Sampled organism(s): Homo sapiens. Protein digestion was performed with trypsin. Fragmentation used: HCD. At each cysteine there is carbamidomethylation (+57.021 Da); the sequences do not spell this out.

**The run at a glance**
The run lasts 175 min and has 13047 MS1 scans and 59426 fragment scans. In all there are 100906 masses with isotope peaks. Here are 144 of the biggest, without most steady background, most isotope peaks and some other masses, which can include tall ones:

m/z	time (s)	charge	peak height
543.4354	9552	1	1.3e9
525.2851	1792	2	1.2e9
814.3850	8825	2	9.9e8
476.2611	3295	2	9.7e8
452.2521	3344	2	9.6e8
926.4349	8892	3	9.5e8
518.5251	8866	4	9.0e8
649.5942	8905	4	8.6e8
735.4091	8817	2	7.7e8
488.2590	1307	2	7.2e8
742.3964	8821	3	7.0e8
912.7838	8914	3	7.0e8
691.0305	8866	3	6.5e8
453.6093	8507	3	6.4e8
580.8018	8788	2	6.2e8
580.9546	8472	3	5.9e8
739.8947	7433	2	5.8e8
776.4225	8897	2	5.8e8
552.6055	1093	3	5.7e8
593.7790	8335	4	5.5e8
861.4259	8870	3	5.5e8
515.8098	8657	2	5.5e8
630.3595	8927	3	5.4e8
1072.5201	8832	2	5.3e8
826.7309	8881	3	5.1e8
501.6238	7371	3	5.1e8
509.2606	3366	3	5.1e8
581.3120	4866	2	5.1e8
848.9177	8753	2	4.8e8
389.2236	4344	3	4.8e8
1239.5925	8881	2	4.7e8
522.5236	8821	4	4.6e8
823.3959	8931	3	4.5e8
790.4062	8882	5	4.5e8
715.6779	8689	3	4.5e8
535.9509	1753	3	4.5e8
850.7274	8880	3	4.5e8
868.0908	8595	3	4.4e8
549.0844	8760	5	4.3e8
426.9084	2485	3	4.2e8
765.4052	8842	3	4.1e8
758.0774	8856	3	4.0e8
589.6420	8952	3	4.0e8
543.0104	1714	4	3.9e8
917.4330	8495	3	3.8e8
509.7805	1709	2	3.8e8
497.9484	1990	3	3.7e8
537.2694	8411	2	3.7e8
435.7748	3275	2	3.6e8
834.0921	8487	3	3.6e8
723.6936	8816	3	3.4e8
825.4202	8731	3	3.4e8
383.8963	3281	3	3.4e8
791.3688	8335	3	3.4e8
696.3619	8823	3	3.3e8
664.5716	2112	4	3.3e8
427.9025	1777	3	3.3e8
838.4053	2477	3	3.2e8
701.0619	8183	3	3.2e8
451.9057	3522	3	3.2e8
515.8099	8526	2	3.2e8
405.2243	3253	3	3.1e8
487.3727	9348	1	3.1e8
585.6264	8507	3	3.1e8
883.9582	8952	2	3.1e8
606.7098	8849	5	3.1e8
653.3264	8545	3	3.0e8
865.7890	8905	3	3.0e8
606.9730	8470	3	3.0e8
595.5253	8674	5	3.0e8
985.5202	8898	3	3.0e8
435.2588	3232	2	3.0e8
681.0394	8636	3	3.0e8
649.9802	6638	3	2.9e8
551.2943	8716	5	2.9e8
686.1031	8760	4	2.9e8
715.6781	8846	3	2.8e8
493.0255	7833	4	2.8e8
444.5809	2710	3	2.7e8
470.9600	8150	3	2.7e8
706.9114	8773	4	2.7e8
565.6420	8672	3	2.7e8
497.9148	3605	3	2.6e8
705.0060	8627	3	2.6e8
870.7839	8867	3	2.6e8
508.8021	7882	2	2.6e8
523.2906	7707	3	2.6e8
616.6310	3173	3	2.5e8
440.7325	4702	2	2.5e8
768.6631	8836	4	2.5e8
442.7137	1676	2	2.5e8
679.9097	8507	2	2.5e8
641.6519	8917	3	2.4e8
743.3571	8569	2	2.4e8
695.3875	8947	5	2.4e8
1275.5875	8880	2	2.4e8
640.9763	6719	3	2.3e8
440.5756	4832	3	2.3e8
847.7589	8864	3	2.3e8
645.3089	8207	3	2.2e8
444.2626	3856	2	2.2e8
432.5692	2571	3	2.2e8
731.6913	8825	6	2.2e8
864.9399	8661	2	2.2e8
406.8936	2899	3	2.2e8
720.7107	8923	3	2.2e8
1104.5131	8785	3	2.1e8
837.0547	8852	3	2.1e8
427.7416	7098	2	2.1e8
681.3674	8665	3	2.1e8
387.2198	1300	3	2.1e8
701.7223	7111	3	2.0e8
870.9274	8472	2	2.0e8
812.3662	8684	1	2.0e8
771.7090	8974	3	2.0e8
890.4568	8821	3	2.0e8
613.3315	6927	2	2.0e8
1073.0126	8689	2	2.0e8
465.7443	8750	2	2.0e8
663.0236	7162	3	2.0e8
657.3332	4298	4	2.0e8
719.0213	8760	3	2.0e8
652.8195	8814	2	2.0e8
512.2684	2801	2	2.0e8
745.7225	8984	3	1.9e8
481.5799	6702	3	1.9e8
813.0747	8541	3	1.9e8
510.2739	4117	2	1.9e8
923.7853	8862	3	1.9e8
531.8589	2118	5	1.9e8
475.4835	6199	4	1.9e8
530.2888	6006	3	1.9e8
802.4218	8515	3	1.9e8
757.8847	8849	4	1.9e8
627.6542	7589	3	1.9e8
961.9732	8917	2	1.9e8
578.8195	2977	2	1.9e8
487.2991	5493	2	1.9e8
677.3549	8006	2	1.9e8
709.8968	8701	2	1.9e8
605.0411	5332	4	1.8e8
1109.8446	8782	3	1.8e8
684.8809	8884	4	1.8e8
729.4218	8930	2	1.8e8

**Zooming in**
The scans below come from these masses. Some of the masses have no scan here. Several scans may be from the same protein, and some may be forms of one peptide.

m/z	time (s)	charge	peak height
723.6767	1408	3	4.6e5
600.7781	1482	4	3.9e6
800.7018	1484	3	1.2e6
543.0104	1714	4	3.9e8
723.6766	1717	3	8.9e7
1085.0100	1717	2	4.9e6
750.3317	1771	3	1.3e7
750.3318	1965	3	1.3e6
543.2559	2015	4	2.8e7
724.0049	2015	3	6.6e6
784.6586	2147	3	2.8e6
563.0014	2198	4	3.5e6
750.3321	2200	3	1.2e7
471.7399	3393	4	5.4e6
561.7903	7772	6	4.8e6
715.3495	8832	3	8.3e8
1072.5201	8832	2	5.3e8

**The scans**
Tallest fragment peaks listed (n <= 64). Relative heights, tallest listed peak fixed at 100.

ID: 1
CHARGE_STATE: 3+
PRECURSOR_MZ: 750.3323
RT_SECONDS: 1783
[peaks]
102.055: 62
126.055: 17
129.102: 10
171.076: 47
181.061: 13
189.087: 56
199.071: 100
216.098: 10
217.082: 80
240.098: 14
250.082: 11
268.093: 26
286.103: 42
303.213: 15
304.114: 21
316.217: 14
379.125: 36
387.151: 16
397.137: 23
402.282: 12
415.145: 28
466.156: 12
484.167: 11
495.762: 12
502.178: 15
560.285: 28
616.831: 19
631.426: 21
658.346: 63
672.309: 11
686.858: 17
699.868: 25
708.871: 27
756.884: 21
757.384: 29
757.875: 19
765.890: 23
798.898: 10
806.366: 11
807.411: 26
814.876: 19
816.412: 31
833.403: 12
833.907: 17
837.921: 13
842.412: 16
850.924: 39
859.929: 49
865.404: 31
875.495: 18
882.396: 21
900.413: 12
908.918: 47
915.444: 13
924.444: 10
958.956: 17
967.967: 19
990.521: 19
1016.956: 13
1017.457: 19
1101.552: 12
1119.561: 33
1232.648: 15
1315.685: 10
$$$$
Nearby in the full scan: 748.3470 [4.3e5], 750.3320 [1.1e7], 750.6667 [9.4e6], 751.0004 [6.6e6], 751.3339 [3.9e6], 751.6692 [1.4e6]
Assignment: ESSESTNTT(+79.97)IEDEDTKVRK
Confidence: probable
Protein: Calcium/calmodulin-dependent protein kinase type II subunit alpha (CAMK2A, Q9UQM7)
Explained peaks:
ion	m/z
y2	303.213
y3	402.282
y5	631.426
y5^2	316.217
y7	875.495
y8	990.521
y8^2	495.762
y9	1119.561
y9^2	560.285
y10	1232.648
y10^2	616.831
y13^2	814.876
y14^2	865.404
y15^2	908.918
y17^2	1016.956
b2	217.082
b3	304.114
y1-H2O	129.102
y9-H2O	1101.552
y11-H3PO4	1315.685
y11-H3PO4^2	658.346
y12-H3PO4^2	708.871
y13-H3PO4^2	765.890
y13-NH3^2	806.366
y14-H3PO4^2	816.412
y15-H3PO4^2	859.929
y15-NH3^2	900.413
y16-H3PO4^2	924.444
y17-H3PO4^2	967.967
b2-H2O	199.071
b3-H2O	286.103
b4-H2O	415.145
b5-H2O	502.178
a1	102.055
a2	189.087
internal TN	216.098
y17^2+i	1017.457

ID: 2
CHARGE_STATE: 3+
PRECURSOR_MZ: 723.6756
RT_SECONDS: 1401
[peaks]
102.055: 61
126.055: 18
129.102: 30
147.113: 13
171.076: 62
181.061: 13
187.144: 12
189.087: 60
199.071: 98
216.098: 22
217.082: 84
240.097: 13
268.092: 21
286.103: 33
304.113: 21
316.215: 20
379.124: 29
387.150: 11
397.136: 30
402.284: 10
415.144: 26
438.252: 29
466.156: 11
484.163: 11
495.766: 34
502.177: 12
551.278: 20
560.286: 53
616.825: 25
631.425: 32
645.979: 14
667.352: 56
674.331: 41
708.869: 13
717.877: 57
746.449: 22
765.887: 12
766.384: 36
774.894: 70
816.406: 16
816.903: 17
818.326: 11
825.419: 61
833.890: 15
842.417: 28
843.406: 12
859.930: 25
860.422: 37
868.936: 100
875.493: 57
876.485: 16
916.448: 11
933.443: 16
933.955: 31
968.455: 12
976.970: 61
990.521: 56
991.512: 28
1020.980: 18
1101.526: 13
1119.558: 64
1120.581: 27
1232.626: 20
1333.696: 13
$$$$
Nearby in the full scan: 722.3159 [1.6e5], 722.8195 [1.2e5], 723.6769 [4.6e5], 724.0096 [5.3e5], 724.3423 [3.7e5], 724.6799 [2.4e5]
Compared with scan 1, the neutral mass is about 79.97 Da lighter. Shared peaks include scan 1's y5, y5^2, y7, y8, y8^2, y9, y9^2 and y10^2. Moved by the same mass, divided by the ion's charge: scan 1's y13^2 to 774.894, y14^2 to 825.419, y15^2 to 868.936, y17^2 to 976.970.
Assignment: ESSESTNTTIEDEDTKVRK
Confidence: secure
Protein: Calcium/calmodulin-dependent protein kinase type II subunit alpha (CAMK2A, Q9UQM7)
Explained peaks:
ion	m/z
y1	147.113
y3	402.284
y5	631.425
y5^2	316.215
y6	746.449
y7	875.493
y7^2	438.252
y8	990.521
y8^2	495.766
y9	1119.558
y9^2	560.286
y10^2	616.825
y11	1333.696
y11^2	667.352
y12^2	717.877
y13^2	774.894
y14^2	825.419
y15^2	868.936
y16^2	933.443
y17^2	976.970
b2	217.082
b3	304.113
y1-H2O	129.102
y9-H2O^2	551.278
y12-H2O^2	708.869
y13-H2O^2	765.887
y13-NH3^2	766.384
y14-H2O^2	816.406
y14-NH3^2	816.903
y15-H2O^2	859.930
y15-NH3^2	860.422
y17-NH3^2	968.455
b2-H2O	199.071
b3-H2O	286.103
b4-H2O	415.144
b5-H2O	502.177
b8-H2O	818.326
a1	102.055
a2	189.087
internal TN	216.098

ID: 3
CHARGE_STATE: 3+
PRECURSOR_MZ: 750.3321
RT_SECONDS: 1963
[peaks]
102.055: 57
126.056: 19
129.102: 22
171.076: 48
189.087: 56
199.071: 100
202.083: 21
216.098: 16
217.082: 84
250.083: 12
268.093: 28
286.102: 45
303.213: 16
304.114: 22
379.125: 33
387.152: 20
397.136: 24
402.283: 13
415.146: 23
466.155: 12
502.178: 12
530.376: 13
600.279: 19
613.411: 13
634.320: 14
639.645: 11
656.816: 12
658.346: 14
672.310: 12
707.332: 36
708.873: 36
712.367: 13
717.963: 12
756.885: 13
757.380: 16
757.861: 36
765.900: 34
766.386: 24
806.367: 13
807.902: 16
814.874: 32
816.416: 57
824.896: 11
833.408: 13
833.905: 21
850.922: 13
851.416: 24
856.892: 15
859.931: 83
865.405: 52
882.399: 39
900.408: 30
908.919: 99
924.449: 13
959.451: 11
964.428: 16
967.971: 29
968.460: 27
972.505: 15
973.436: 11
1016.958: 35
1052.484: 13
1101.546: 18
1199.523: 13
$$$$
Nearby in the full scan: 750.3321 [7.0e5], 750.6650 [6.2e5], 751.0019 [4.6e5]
The same precursor as scan 1, but 3 min later. A modification may sit on another residue here, which would move the fragments between the two sites. Recurring here: scan 1's b2, b3, y2, y3, y13^2, y14^2, y15^2 and y17^2.
Assignment: ESSESTNTTIEDEDT(+79.97)KVRK
Confidence: probable
Protein: Calcium/calmodulin-dependent protein kinase type II subunit alpha (CAMK2A, Q9UQM7)
Explained peaks:
ion	m/z
y2	303.213
y3	402.283
y4	530.376
y9	1199.523
y10^2	656.816
y11^2	707.332
y12^2	757.861
y13^2	814.874
y14^2	865.405
y15^2	908.919
y16^2	973.436
y17^2	1016.958
b2	217.082
b3	304.114
y1-H2O	129.102
y5-H3PO4	613.411
y8-H3PO4	972.505
y8-H2O	1052.484
y9-H3PO4	1101.546
y11-H3PO4^2	658.346
y12-H3PO4^2	708.873
y13-H3PO4^2	765.900
y13-NH3^2	806.367
y14-H3PO4^2	816.416
y14-NH3^2	856.892
y15-H3PO4^2	859.931
y15-NH3^2	900.408
y16-H3PO4^2	924.449
y16-H2O^2	964.428
y17-H3PO4^2	967.971
b2-H2O	199.071
b3-H2O	286.102
b4-H2O	415.146
b5-H2O	502.178
a1	102.055
a2	189.087
internal TN	216.098

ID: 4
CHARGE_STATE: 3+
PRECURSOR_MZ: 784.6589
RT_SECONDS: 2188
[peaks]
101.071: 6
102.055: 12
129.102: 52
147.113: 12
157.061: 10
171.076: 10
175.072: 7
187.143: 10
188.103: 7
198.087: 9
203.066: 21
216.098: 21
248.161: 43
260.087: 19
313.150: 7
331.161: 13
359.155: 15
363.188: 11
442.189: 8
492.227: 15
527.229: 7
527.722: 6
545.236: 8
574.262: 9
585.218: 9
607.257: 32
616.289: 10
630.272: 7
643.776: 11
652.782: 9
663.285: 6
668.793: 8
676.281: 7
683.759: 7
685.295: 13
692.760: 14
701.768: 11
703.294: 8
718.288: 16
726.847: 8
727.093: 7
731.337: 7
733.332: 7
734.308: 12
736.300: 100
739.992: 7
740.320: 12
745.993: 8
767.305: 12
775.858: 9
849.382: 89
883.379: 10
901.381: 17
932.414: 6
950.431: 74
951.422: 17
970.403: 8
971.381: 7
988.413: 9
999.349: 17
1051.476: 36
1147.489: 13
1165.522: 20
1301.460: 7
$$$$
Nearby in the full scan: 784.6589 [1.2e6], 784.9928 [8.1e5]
Assignment: SDGVKES(+79.97)SESTNTTIEDEDTK
Confidence: favoured
Also possible: SDGVKESS(+79.97)ESTNTTIEDEDTK, outside chance
The fragments leave the site open.
Protein: Calcium/calmodulin-dependent protein kinase type II subunit alpha (CAMK2A, Q9UQM7)
Explained peaks for the leading candidate:
ion	m/z
y1	147.113
y2	248.161
y3	363.188
y4	492.227
y5	607.257
y6	736.300
y7	849.382
y8	950.431
y9	1051.476
y10	1165.522
b2	203.066
b3	260.087
b4	359.155
b6	616.289
b13^2	701.768
y1-H2O	129.102
y6-H2O	718.288
y8-H2O	932.414
y10-H2O^2	574.262
y12-NH3^2	668.793
b9-H3PO4	901.381
b10-H3PO4	988.413
b11-H3PO4^2	545.236
b11-H2O^2	585.218
b13-H3PO4^2	652.782
b13-H2O^2	692.760
a2	175.072
a4	331.161
internal TN-CO	188.103
internal TN-H2O	198.087
internal TN	216.098
imm. E	102.055

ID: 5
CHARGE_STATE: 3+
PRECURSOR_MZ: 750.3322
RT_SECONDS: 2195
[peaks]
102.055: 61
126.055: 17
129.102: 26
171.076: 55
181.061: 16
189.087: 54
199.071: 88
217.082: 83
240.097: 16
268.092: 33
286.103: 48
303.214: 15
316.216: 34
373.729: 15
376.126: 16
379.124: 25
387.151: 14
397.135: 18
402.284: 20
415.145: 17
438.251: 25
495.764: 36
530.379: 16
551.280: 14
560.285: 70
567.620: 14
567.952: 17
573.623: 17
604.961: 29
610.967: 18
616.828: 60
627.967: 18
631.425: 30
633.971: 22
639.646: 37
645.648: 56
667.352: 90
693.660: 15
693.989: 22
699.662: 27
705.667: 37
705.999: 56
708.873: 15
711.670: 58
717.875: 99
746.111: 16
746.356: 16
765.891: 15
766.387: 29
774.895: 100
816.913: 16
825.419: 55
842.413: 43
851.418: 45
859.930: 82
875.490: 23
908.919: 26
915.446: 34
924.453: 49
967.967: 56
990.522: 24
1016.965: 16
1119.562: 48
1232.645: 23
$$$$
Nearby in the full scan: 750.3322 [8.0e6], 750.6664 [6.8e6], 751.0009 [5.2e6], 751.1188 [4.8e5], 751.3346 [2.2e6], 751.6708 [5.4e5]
Same precursor as scan 1, but 7 min later. A modification may sit on another residue here, which would move the fragments between the two sites. Recurring here: scan 1's y8, y8^2, y9, y9^2, y10, y10^2, y15^2 and y17^2.
Assignment: ESSES(+79.97)TNTTIEDEDTKVRK
Confidence: probable
Protein: Calcium/calmodulin-dependent protein kinase type II subunit alpha (CAMK2A, Q9UQM7)
Explained peaks:
ion	m/z
y2	303.214
y3	402.284
y4	530.379
y5	631.425
y5^2	316.216
y6^2	373.729
y7	875.490
y7^2	438.251
y8	990.522
y8^2	495.764
y9	1119.562
y9^2	560.285
y10	1232.645
y10^2	616.828
y11^2	667.352
y12^2	717.875
y13^2	774.895
y14^2	825.419
y15^2	908.919
y17^2	1016.965
b2	217.082
y1-H2O	129.102
y9-H2O^2	551.280
y12-H2O^2	708.873
y13-H2O^2	765.891
y13-NH3^2	766.387
y14-NH3^2	816.913
y15-H3PO4^2	859.930
y16-H3PO4^2	924.453
y17-H3PO4^2	967.967
b2-H2O	199.071
b3-H2O	286.103
b4-H2O	415.145
a1	102.055
a2	189.087

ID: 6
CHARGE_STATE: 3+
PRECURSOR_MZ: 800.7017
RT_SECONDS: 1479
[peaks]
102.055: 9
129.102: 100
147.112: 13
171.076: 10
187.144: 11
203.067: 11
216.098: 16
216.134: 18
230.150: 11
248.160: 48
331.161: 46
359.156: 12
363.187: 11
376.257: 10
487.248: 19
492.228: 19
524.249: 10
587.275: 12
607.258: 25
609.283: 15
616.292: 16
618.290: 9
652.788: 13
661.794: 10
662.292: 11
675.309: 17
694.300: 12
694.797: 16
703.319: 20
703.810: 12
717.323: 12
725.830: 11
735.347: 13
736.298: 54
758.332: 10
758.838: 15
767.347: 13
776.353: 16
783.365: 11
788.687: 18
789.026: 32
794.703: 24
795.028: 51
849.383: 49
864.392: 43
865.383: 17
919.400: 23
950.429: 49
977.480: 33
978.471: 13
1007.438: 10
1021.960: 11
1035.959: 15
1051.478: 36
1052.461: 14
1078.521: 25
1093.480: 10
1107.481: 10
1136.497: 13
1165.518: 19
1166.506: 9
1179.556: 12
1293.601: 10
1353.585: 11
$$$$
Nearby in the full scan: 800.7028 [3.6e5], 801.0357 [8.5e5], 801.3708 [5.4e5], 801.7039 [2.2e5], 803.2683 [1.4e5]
Assignment: KSDGVKESSESTNTTIEDEDTK
Confidence: secure
Protein: Calcium/calmodulin-dependent protein kinase type II subunit alpha (CAMK2A, Q9UQM7)
Explained peaks:
ion	m/z
y1	147.112
y2	248.160
y3	363.187
y4	492.228
y5	607.258
y6	736.298
y7	849.383
y8	950.429
y9	1051.478
y10	1165.518
y12	1353.585
y21^2	1136.497
b2	216.134
b3	331.161
b5	487.248
b10^2	524.249
b12^2	618.290
b13^2	675.309
b14^2	725.830
b15^2	776.353
y1-H2O	129.102
y2-H2O	230.150
b12-H2O^2	609.283
b14-NH3^2	717.323
b15-H2O^2	767.347
precursor-H2O^3	794.703
precursor-NH3^3	795.028
internal SD	203.067
internal TN	216.098
internal SDGV	359.156
imm. E	102.055

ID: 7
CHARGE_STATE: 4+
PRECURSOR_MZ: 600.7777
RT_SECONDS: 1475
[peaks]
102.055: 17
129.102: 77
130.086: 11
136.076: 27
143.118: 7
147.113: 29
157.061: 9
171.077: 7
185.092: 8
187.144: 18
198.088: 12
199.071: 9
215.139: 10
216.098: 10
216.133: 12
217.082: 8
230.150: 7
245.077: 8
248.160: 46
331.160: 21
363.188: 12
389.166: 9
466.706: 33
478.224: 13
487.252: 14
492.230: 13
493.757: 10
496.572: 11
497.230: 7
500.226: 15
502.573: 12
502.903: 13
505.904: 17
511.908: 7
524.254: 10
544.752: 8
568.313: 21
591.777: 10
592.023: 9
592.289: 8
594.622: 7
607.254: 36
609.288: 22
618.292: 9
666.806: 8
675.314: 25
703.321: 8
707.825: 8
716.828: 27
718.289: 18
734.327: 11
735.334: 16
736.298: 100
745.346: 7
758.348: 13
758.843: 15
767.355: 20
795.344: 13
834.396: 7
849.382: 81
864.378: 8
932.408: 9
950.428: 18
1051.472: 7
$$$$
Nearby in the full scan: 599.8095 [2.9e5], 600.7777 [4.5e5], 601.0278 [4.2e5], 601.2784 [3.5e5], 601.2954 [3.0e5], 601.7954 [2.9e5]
The same neutral mass as scan 6, at another charge and at about the same time. Shared peaks include that scan's y2, y3, y4, y5, y6, y7, y8 and y9.
Assignment: KSDGVKESSESTNTTIEDEDTK
Confidence: secure
Protein: Calcium/calmodulin-dependent protein kinase type II subunit alpha (CAMK2A, Q9UQM7)
Explained peaks:
ion	m/z
y1	147.113
y2	248.160
y3	363.188
y4	492.230
y5	607.254
y6	736.298
y7	849.382
y8	950.428
y9	1051.472
b2	216.133
b3	331.160
b5	487.252
b10^2	524.254
b12^2	618.292
b13^2	675.314
y1-H2O	129.102
y1-NH3	130.086
y2-H2O	230.150
y6-H2O	718.289
y8-H2O	932.408
y8-H2O^2	466.706
b12-H2O^2	609.288
b13-NH3^2	666.806
b14-H2O^2	716.828
b15-H2O^2	767.355
internal TI-CO	187.144
internal TN-H2O	198.088
internal ES-H2O	199.071
internal TI	215.139
internal TN	216.098
internal ES	217.082
internal ED	245.077
imm. E	102.055

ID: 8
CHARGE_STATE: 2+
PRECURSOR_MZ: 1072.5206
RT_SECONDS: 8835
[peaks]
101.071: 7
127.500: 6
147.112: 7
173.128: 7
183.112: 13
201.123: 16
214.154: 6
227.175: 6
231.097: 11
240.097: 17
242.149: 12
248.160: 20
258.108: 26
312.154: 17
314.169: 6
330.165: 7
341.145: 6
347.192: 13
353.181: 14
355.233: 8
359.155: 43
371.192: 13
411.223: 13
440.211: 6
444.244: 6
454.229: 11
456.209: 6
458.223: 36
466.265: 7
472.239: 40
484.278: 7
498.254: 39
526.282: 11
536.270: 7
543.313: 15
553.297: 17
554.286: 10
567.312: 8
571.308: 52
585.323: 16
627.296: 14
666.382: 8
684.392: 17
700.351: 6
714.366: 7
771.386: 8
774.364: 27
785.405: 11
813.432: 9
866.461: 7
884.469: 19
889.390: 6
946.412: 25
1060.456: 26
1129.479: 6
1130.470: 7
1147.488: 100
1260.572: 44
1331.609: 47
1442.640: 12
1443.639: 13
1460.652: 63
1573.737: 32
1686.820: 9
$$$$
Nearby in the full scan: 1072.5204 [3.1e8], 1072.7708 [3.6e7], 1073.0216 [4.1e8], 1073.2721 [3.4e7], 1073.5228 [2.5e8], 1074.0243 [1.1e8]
Assignment: VTEQLIEAISNGDFESYTK
Confidence: secure
Protein: Calcium/calmodulin-dependent protein kinase type II subunit alpha (CAMK2A, Q9UQM7)
Explained peaks:
ion	m/z
y1	147.112
y2	248.160
y3	411.223
y4	498.254
y5	627.296
y6	774.364
y7	889.390
y8	946.412
y9	1060.456
y10	1147.488
y11	1260.572
y12	1331.609
y13	1460.652
y14	1573.737
y15	1686.820
b2	201.123
b3	330.165
b4	458.223
b5	571.308
b6	684.392
b7	813.432
b8	884.469
y10-H2O	1129.479
y10-NH3	1130.470
y13-H2O	1442.640
b2-H2O	183.112
b3-H2O	312.154
b4-H2O	440.211
b5-H2O	553.297
b5-NH3	554.286
b6-H2O	666.382
b8-H2O	866.461
a2	173.128
a5	543.313
internal QL-CO	214.154
internal LI	227.175
internal TE	231.097
internal EQ-H2O	240.097
internal QL	242.149
internal EQ	258.108
internal IEA	314.169
internal TEQ-H2O	341.145
internal EQL-H2O	353.181
internal QLI	355.233
internal TEQ	359.155
internal EQL	371.192
internal TEQL	472.239
internal EQLI	484.278
imm. Q	101.071
y13-H2O+i	1443.639

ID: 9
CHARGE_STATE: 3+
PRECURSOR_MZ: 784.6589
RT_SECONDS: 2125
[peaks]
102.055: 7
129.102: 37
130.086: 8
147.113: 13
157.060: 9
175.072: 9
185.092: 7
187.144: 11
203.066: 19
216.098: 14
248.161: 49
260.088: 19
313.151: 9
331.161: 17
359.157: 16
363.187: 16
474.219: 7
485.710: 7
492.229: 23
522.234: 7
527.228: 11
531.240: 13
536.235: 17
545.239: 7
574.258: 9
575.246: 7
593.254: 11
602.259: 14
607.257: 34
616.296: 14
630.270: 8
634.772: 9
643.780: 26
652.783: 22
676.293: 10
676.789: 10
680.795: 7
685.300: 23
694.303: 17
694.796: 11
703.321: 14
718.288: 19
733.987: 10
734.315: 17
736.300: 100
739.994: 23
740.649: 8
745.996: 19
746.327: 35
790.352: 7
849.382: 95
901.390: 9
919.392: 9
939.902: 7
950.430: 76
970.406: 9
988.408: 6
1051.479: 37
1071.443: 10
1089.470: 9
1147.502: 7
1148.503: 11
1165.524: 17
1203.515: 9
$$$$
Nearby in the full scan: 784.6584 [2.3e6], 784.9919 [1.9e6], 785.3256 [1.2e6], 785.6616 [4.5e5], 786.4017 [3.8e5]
Relative to scan 7, the neutral mass is about 48.13 Da lighter. Recurring here: scan 7's y2, y3, y4, y5, y6, y7, y8 and y9.
Assignment: SDGVKESSES(+79.97)TNTTIEDEDTK
Confidence: probable
Also possible: SDGVKESS(+79.97)ESTNTTIEDEDTK, outside chance
The fragments leave the site open.
Protein: Calcium/calmodulin-dependent protein kinase type II subunit alpha (CAMK2A, Q9UQM7)
Explained peaks for the leading candidate:
ion	m/z
y1	147.113
y2	248.161
y3	363.187
y4	492.229
y5	607.257
y6	736.300
y7	849.382
y8	950.430
y9	1051.479
y10	1165.524
b2	203.066
b3	260.088
b4	359.157
b6	616.296
b7	703.321
b8	790.352
b9	919.392
y1-H2O	129.102
y1-NH3	130.086
y4-H2O	474.219
y6-H2O	718.288
y10-H2O	1147.502
y10-NH3	1148.503
y10-H2O^2	574.258
b9-H2O	901.390
b11-H3PO4	1089.470
b11-H3PO4^2	545.239
b12-H3PO4	1203.515
b12-H3PO4^2	602.259
b13-H3PO4^2	652.783
a2	175.072
a4	331.161
internal TN	216.098
imm. E	102.055

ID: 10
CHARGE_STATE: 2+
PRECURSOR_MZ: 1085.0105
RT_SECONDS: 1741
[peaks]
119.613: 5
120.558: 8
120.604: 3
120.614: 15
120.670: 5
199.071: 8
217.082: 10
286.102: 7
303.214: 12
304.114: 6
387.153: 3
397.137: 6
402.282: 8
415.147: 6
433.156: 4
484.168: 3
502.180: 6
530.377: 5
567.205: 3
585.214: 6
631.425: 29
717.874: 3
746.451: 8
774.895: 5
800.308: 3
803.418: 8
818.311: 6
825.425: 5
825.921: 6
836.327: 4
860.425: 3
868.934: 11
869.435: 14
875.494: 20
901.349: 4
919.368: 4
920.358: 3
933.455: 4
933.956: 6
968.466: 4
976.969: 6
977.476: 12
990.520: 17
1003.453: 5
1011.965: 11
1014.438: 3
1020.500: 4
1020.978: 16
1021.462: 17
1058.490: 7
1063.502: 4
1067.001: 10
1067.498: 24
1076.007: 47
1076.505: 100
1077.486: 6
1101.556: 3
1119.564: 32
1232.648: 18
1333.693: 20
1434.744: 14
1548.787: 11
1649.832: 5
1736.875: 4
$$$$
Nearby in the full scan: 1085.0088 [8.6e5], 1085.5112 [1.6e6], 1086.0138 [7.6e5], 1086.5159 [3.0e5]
Same neutral mass as scan 2, in a different charge state, but 6 min later. The peaks in common include that scan's y9, y11, y12^2, y13^2, y14^2, y15^2, y16^2 and y17^2.
Assignment: ESSESTNTTIEDEDTKVRK
Confidence: secure
Protein: Calcium/calmodulin-dependent protein kinase type II subunit alpha (CAMK2A, Q9UQM7)
Explained peaks:
ion	m/z
y2	303.214
y3	402.282
y4	530.377
y5	631.425
y6	746.451
y7	875.494
y8	990.520
y9	1119.564
y10	1232.648
y11	1333.693
y12	1434.744
y12^2	717.874
y13	1548.787
y13^2	774.895
y14	1649.832
y14^2	825.425
y15	1736.875
y15^2	868.934
y16^2	933.455
y17^2	976.969
b2	217.082
b3	304.114
b4	433.156
b8	836.327
b18^2	1011.965
y9-H2O	1101.556
y15-NH3^2	860.425
y17-NH3^2	968.466
b2-H2O	199.071
b3-H2O	286.102
b4-H2O	415.147
b5-H2O	502.180
b8-H2O	818.311
b9-H2O	919.368
b18-NH3^2	1003.453
precursor-H2O^2	1076.007
precursor-NH3^2	1076.505
y14^2+i	825.921
y15^2+i	869.435
y16^2+i	933.956
y17^2+i	977.476

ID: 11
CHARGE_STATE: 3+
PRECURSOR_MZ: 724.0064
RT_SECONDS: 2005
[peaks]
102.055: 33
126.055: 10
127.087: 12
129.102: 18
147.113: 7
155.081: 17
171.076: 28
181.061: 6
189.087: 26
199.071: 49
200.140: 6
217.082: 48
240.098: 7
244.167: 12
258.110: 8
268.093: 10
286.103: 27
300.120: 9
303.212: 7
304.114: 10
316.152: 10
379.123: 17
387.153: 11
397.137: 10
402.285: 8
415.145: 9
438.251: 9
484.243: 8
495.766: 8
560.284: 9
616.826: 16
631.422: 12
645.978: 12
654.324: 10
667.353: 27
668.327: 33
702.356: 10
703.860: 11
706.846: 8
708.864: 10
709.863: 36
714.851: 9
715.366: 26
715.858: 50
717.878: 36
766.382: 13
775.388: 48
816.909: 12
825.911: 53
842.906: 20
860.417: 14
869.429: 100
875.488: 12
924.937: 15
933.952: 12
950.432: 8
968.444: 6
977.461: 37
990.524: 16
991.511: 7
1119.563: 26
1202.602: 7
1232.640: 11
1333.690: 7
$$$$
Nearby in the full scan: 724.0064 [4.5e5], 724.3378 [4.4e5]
Relative to scan 10, the neutral mass is about 0.99 Da heavier. Shared peaks include scan 10's y3, y5, y7, y8, y9, y10, y11 and y12^2. Shifted by that mass, divided by the ion's charge: scan 10's y13^2 to 775.388, y14^2 to 825.911, y15^2 to 869.429, y16^2 to 933.952, y17^2 to 977.461.
Assignment: ESSESTN(+0.98)TTIEDEDTKVRK
Confidence: secure
Protein: Calcium/calmodulin-dependent protein kinase type II subunit alpha (CAMK2A, Q9UQM7)
Explained peaks:
ion	m/z
y1	147.113
y2	303.212
y3	402.285
y5	631.422
y7	875.488
y7^2	438.251
y8	990.524
y8^2	495.766
y9	1119.563
y9^2	560.284
y10	1232.640
y10^2	616.826
y11	1333.690
y11^2	667.353
y12^2	717.878
y13^2	775.388
y14^2	825.911
y15^2	869.429
y16^2	933.952
y17^2	977.461
b2	217.082
b3	304.114
y1-H2O	129.102
y12-H2O^2	708.864
y13-H2O^2	766.382
y14-H2O^2	816.909
y15-H2O^2	860.417
y16-H2O^2	924.937
b2-H2O	199.071
b3-H2O	286.103
b4-H2O	415.145
a1	102.055
a2	189.087

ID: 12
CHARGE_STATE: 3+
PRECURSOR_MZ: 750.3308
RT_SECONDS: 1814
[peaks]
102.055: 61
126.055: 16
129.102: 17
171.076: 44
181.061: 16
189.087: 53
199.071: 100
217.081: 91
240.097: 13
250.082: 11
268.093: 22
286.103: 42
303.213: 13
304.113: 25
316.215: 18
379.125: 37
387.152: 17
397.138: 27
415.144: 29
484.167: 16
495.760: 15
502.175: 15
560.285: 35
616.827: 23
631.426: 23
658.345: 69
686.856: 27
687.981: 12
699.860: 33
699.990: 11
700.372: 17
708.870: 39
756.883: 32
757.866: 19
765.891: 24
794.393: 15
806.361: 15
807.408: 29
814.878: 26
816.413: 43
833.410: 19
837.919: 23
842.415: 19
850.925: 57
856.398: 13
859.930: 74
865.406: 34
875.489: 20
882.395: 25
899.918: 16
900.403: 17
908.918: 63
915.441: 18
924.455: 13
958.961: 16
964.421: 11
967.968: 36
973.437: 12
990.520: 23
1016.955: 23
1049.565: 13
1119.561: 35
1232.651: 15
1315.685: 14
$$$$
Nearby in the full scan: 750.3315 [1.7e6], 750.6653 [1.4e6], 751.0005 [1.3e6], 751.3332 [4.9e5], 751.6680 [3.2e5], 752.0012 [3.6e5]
Same precursor as scan 3, but 2 min earlier. A modification may sit on another residue here, which would move the fragments between the two sites. The peaks in common include that scan's b2, b3, y2, y13^2, y14^2, y15^2, y16^2 and y17^2.
Assignment: ESSESTNTT(+79.97)IEDEDTKVRK
Confidence: probable
Protein: Calcium/calmodulin-dependent protein kinase type II subunit alpha (CAMK2A, Q9UQM7)
Explained peaks:
ion	m/z
y2	303.213
y5	631.426
y5^2	316.215
y7	875.489
y8	990.520
y8^2	495.760
y9	1119.561
y9^2	560.285
y10	1232.651
y10^2	616.827
y13^2	814.878
y14^2	865.406
y15^2	908.918
y16^2	973.437
y17^2	1016.955
b2	217.081
b3	304.113
y1-H2O	129.102
y11-H3PO4	1315.685
y11-H3PO4^2	658.345
y12-H3PO4^2	708.870
y13-H3PO4^2	765.891
y13-NH3^2	806.361
y14-H3PO4^2	816.413
y14-H2O^2	856.398
y15-H3PO4^2	859.930
y15-H2O^2	899.918
y15-NH3^2	900.403
y16-H3PO4^2	924.455
y17-H3PO4^2	967.968
b2-H2O	199.071
b3-H2O	286.103
b4-H2O	415.144
b5-H2O	502.175
a1	102.055
a2	189.087

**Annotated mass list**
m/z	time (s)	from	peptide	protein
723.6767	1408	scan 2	ESSESTNTTIEDEDTKVRK	CAMK2A
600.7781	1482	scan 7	KSDGVKESSESTNTTIEDEDTK	CAMK2A
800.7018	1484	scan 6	KSDGVKESSESTNTTIEDEDTK	CAMK2A
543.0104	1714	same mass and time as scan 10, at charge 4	ESSESTNTTIEDEDTKVRK	CAMK2A
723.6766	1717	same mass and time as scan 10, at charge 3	ESSESTNTTIEDEDTKVRK	CAMK2A
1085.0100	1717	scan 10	ESSESTNTTIEDEDTKVRK	CAMK2A
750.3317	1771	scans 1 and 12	ESSESTNTT(+79.97)IEDEDTKVRK	CAMK2A
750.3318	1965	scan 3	ESSESTNTTIEDEDT(+79.97)KVRK	CAMK2A
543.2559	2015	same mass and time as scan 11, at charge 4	ESSESTN(+0.98)TTIEDEDTKVRK	CAMK2A
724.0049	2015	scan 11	ESSESTN(+0.98)TTIEDEDTKVRK	CAMK2A
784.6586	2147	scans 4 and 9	SDGVKESSES(+79.97)TNTTIEDEDTK (site uncertain)	CAMK2A
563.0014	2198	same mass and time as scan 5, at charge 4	ESSES(+79.97)TNTTIEDEDTKVRK	CAMK2A
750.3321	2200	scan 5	ESSES(+79.97)TNTTIEDEDTKVRK	CAMK2A
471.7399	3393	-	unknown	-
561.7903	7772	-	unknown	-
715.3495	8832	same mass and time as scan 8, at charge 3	VTEQLIEAISNGDFESYTK	CAMK2A
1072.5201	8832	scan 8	VTEQLIEAISNGDFESYTK	CAMK2A

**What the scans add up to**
- Scans 1, 2, 3, 4, 5, 6, 7, 8, 9, 10, 11 and 12: 4 peptides of Calcium/calmodulin-dependent protein kinase type II subunit alpha (CAMK2A, Q9UQM7). These scans cover residues 323-347 and 353-371 of its 478 residues.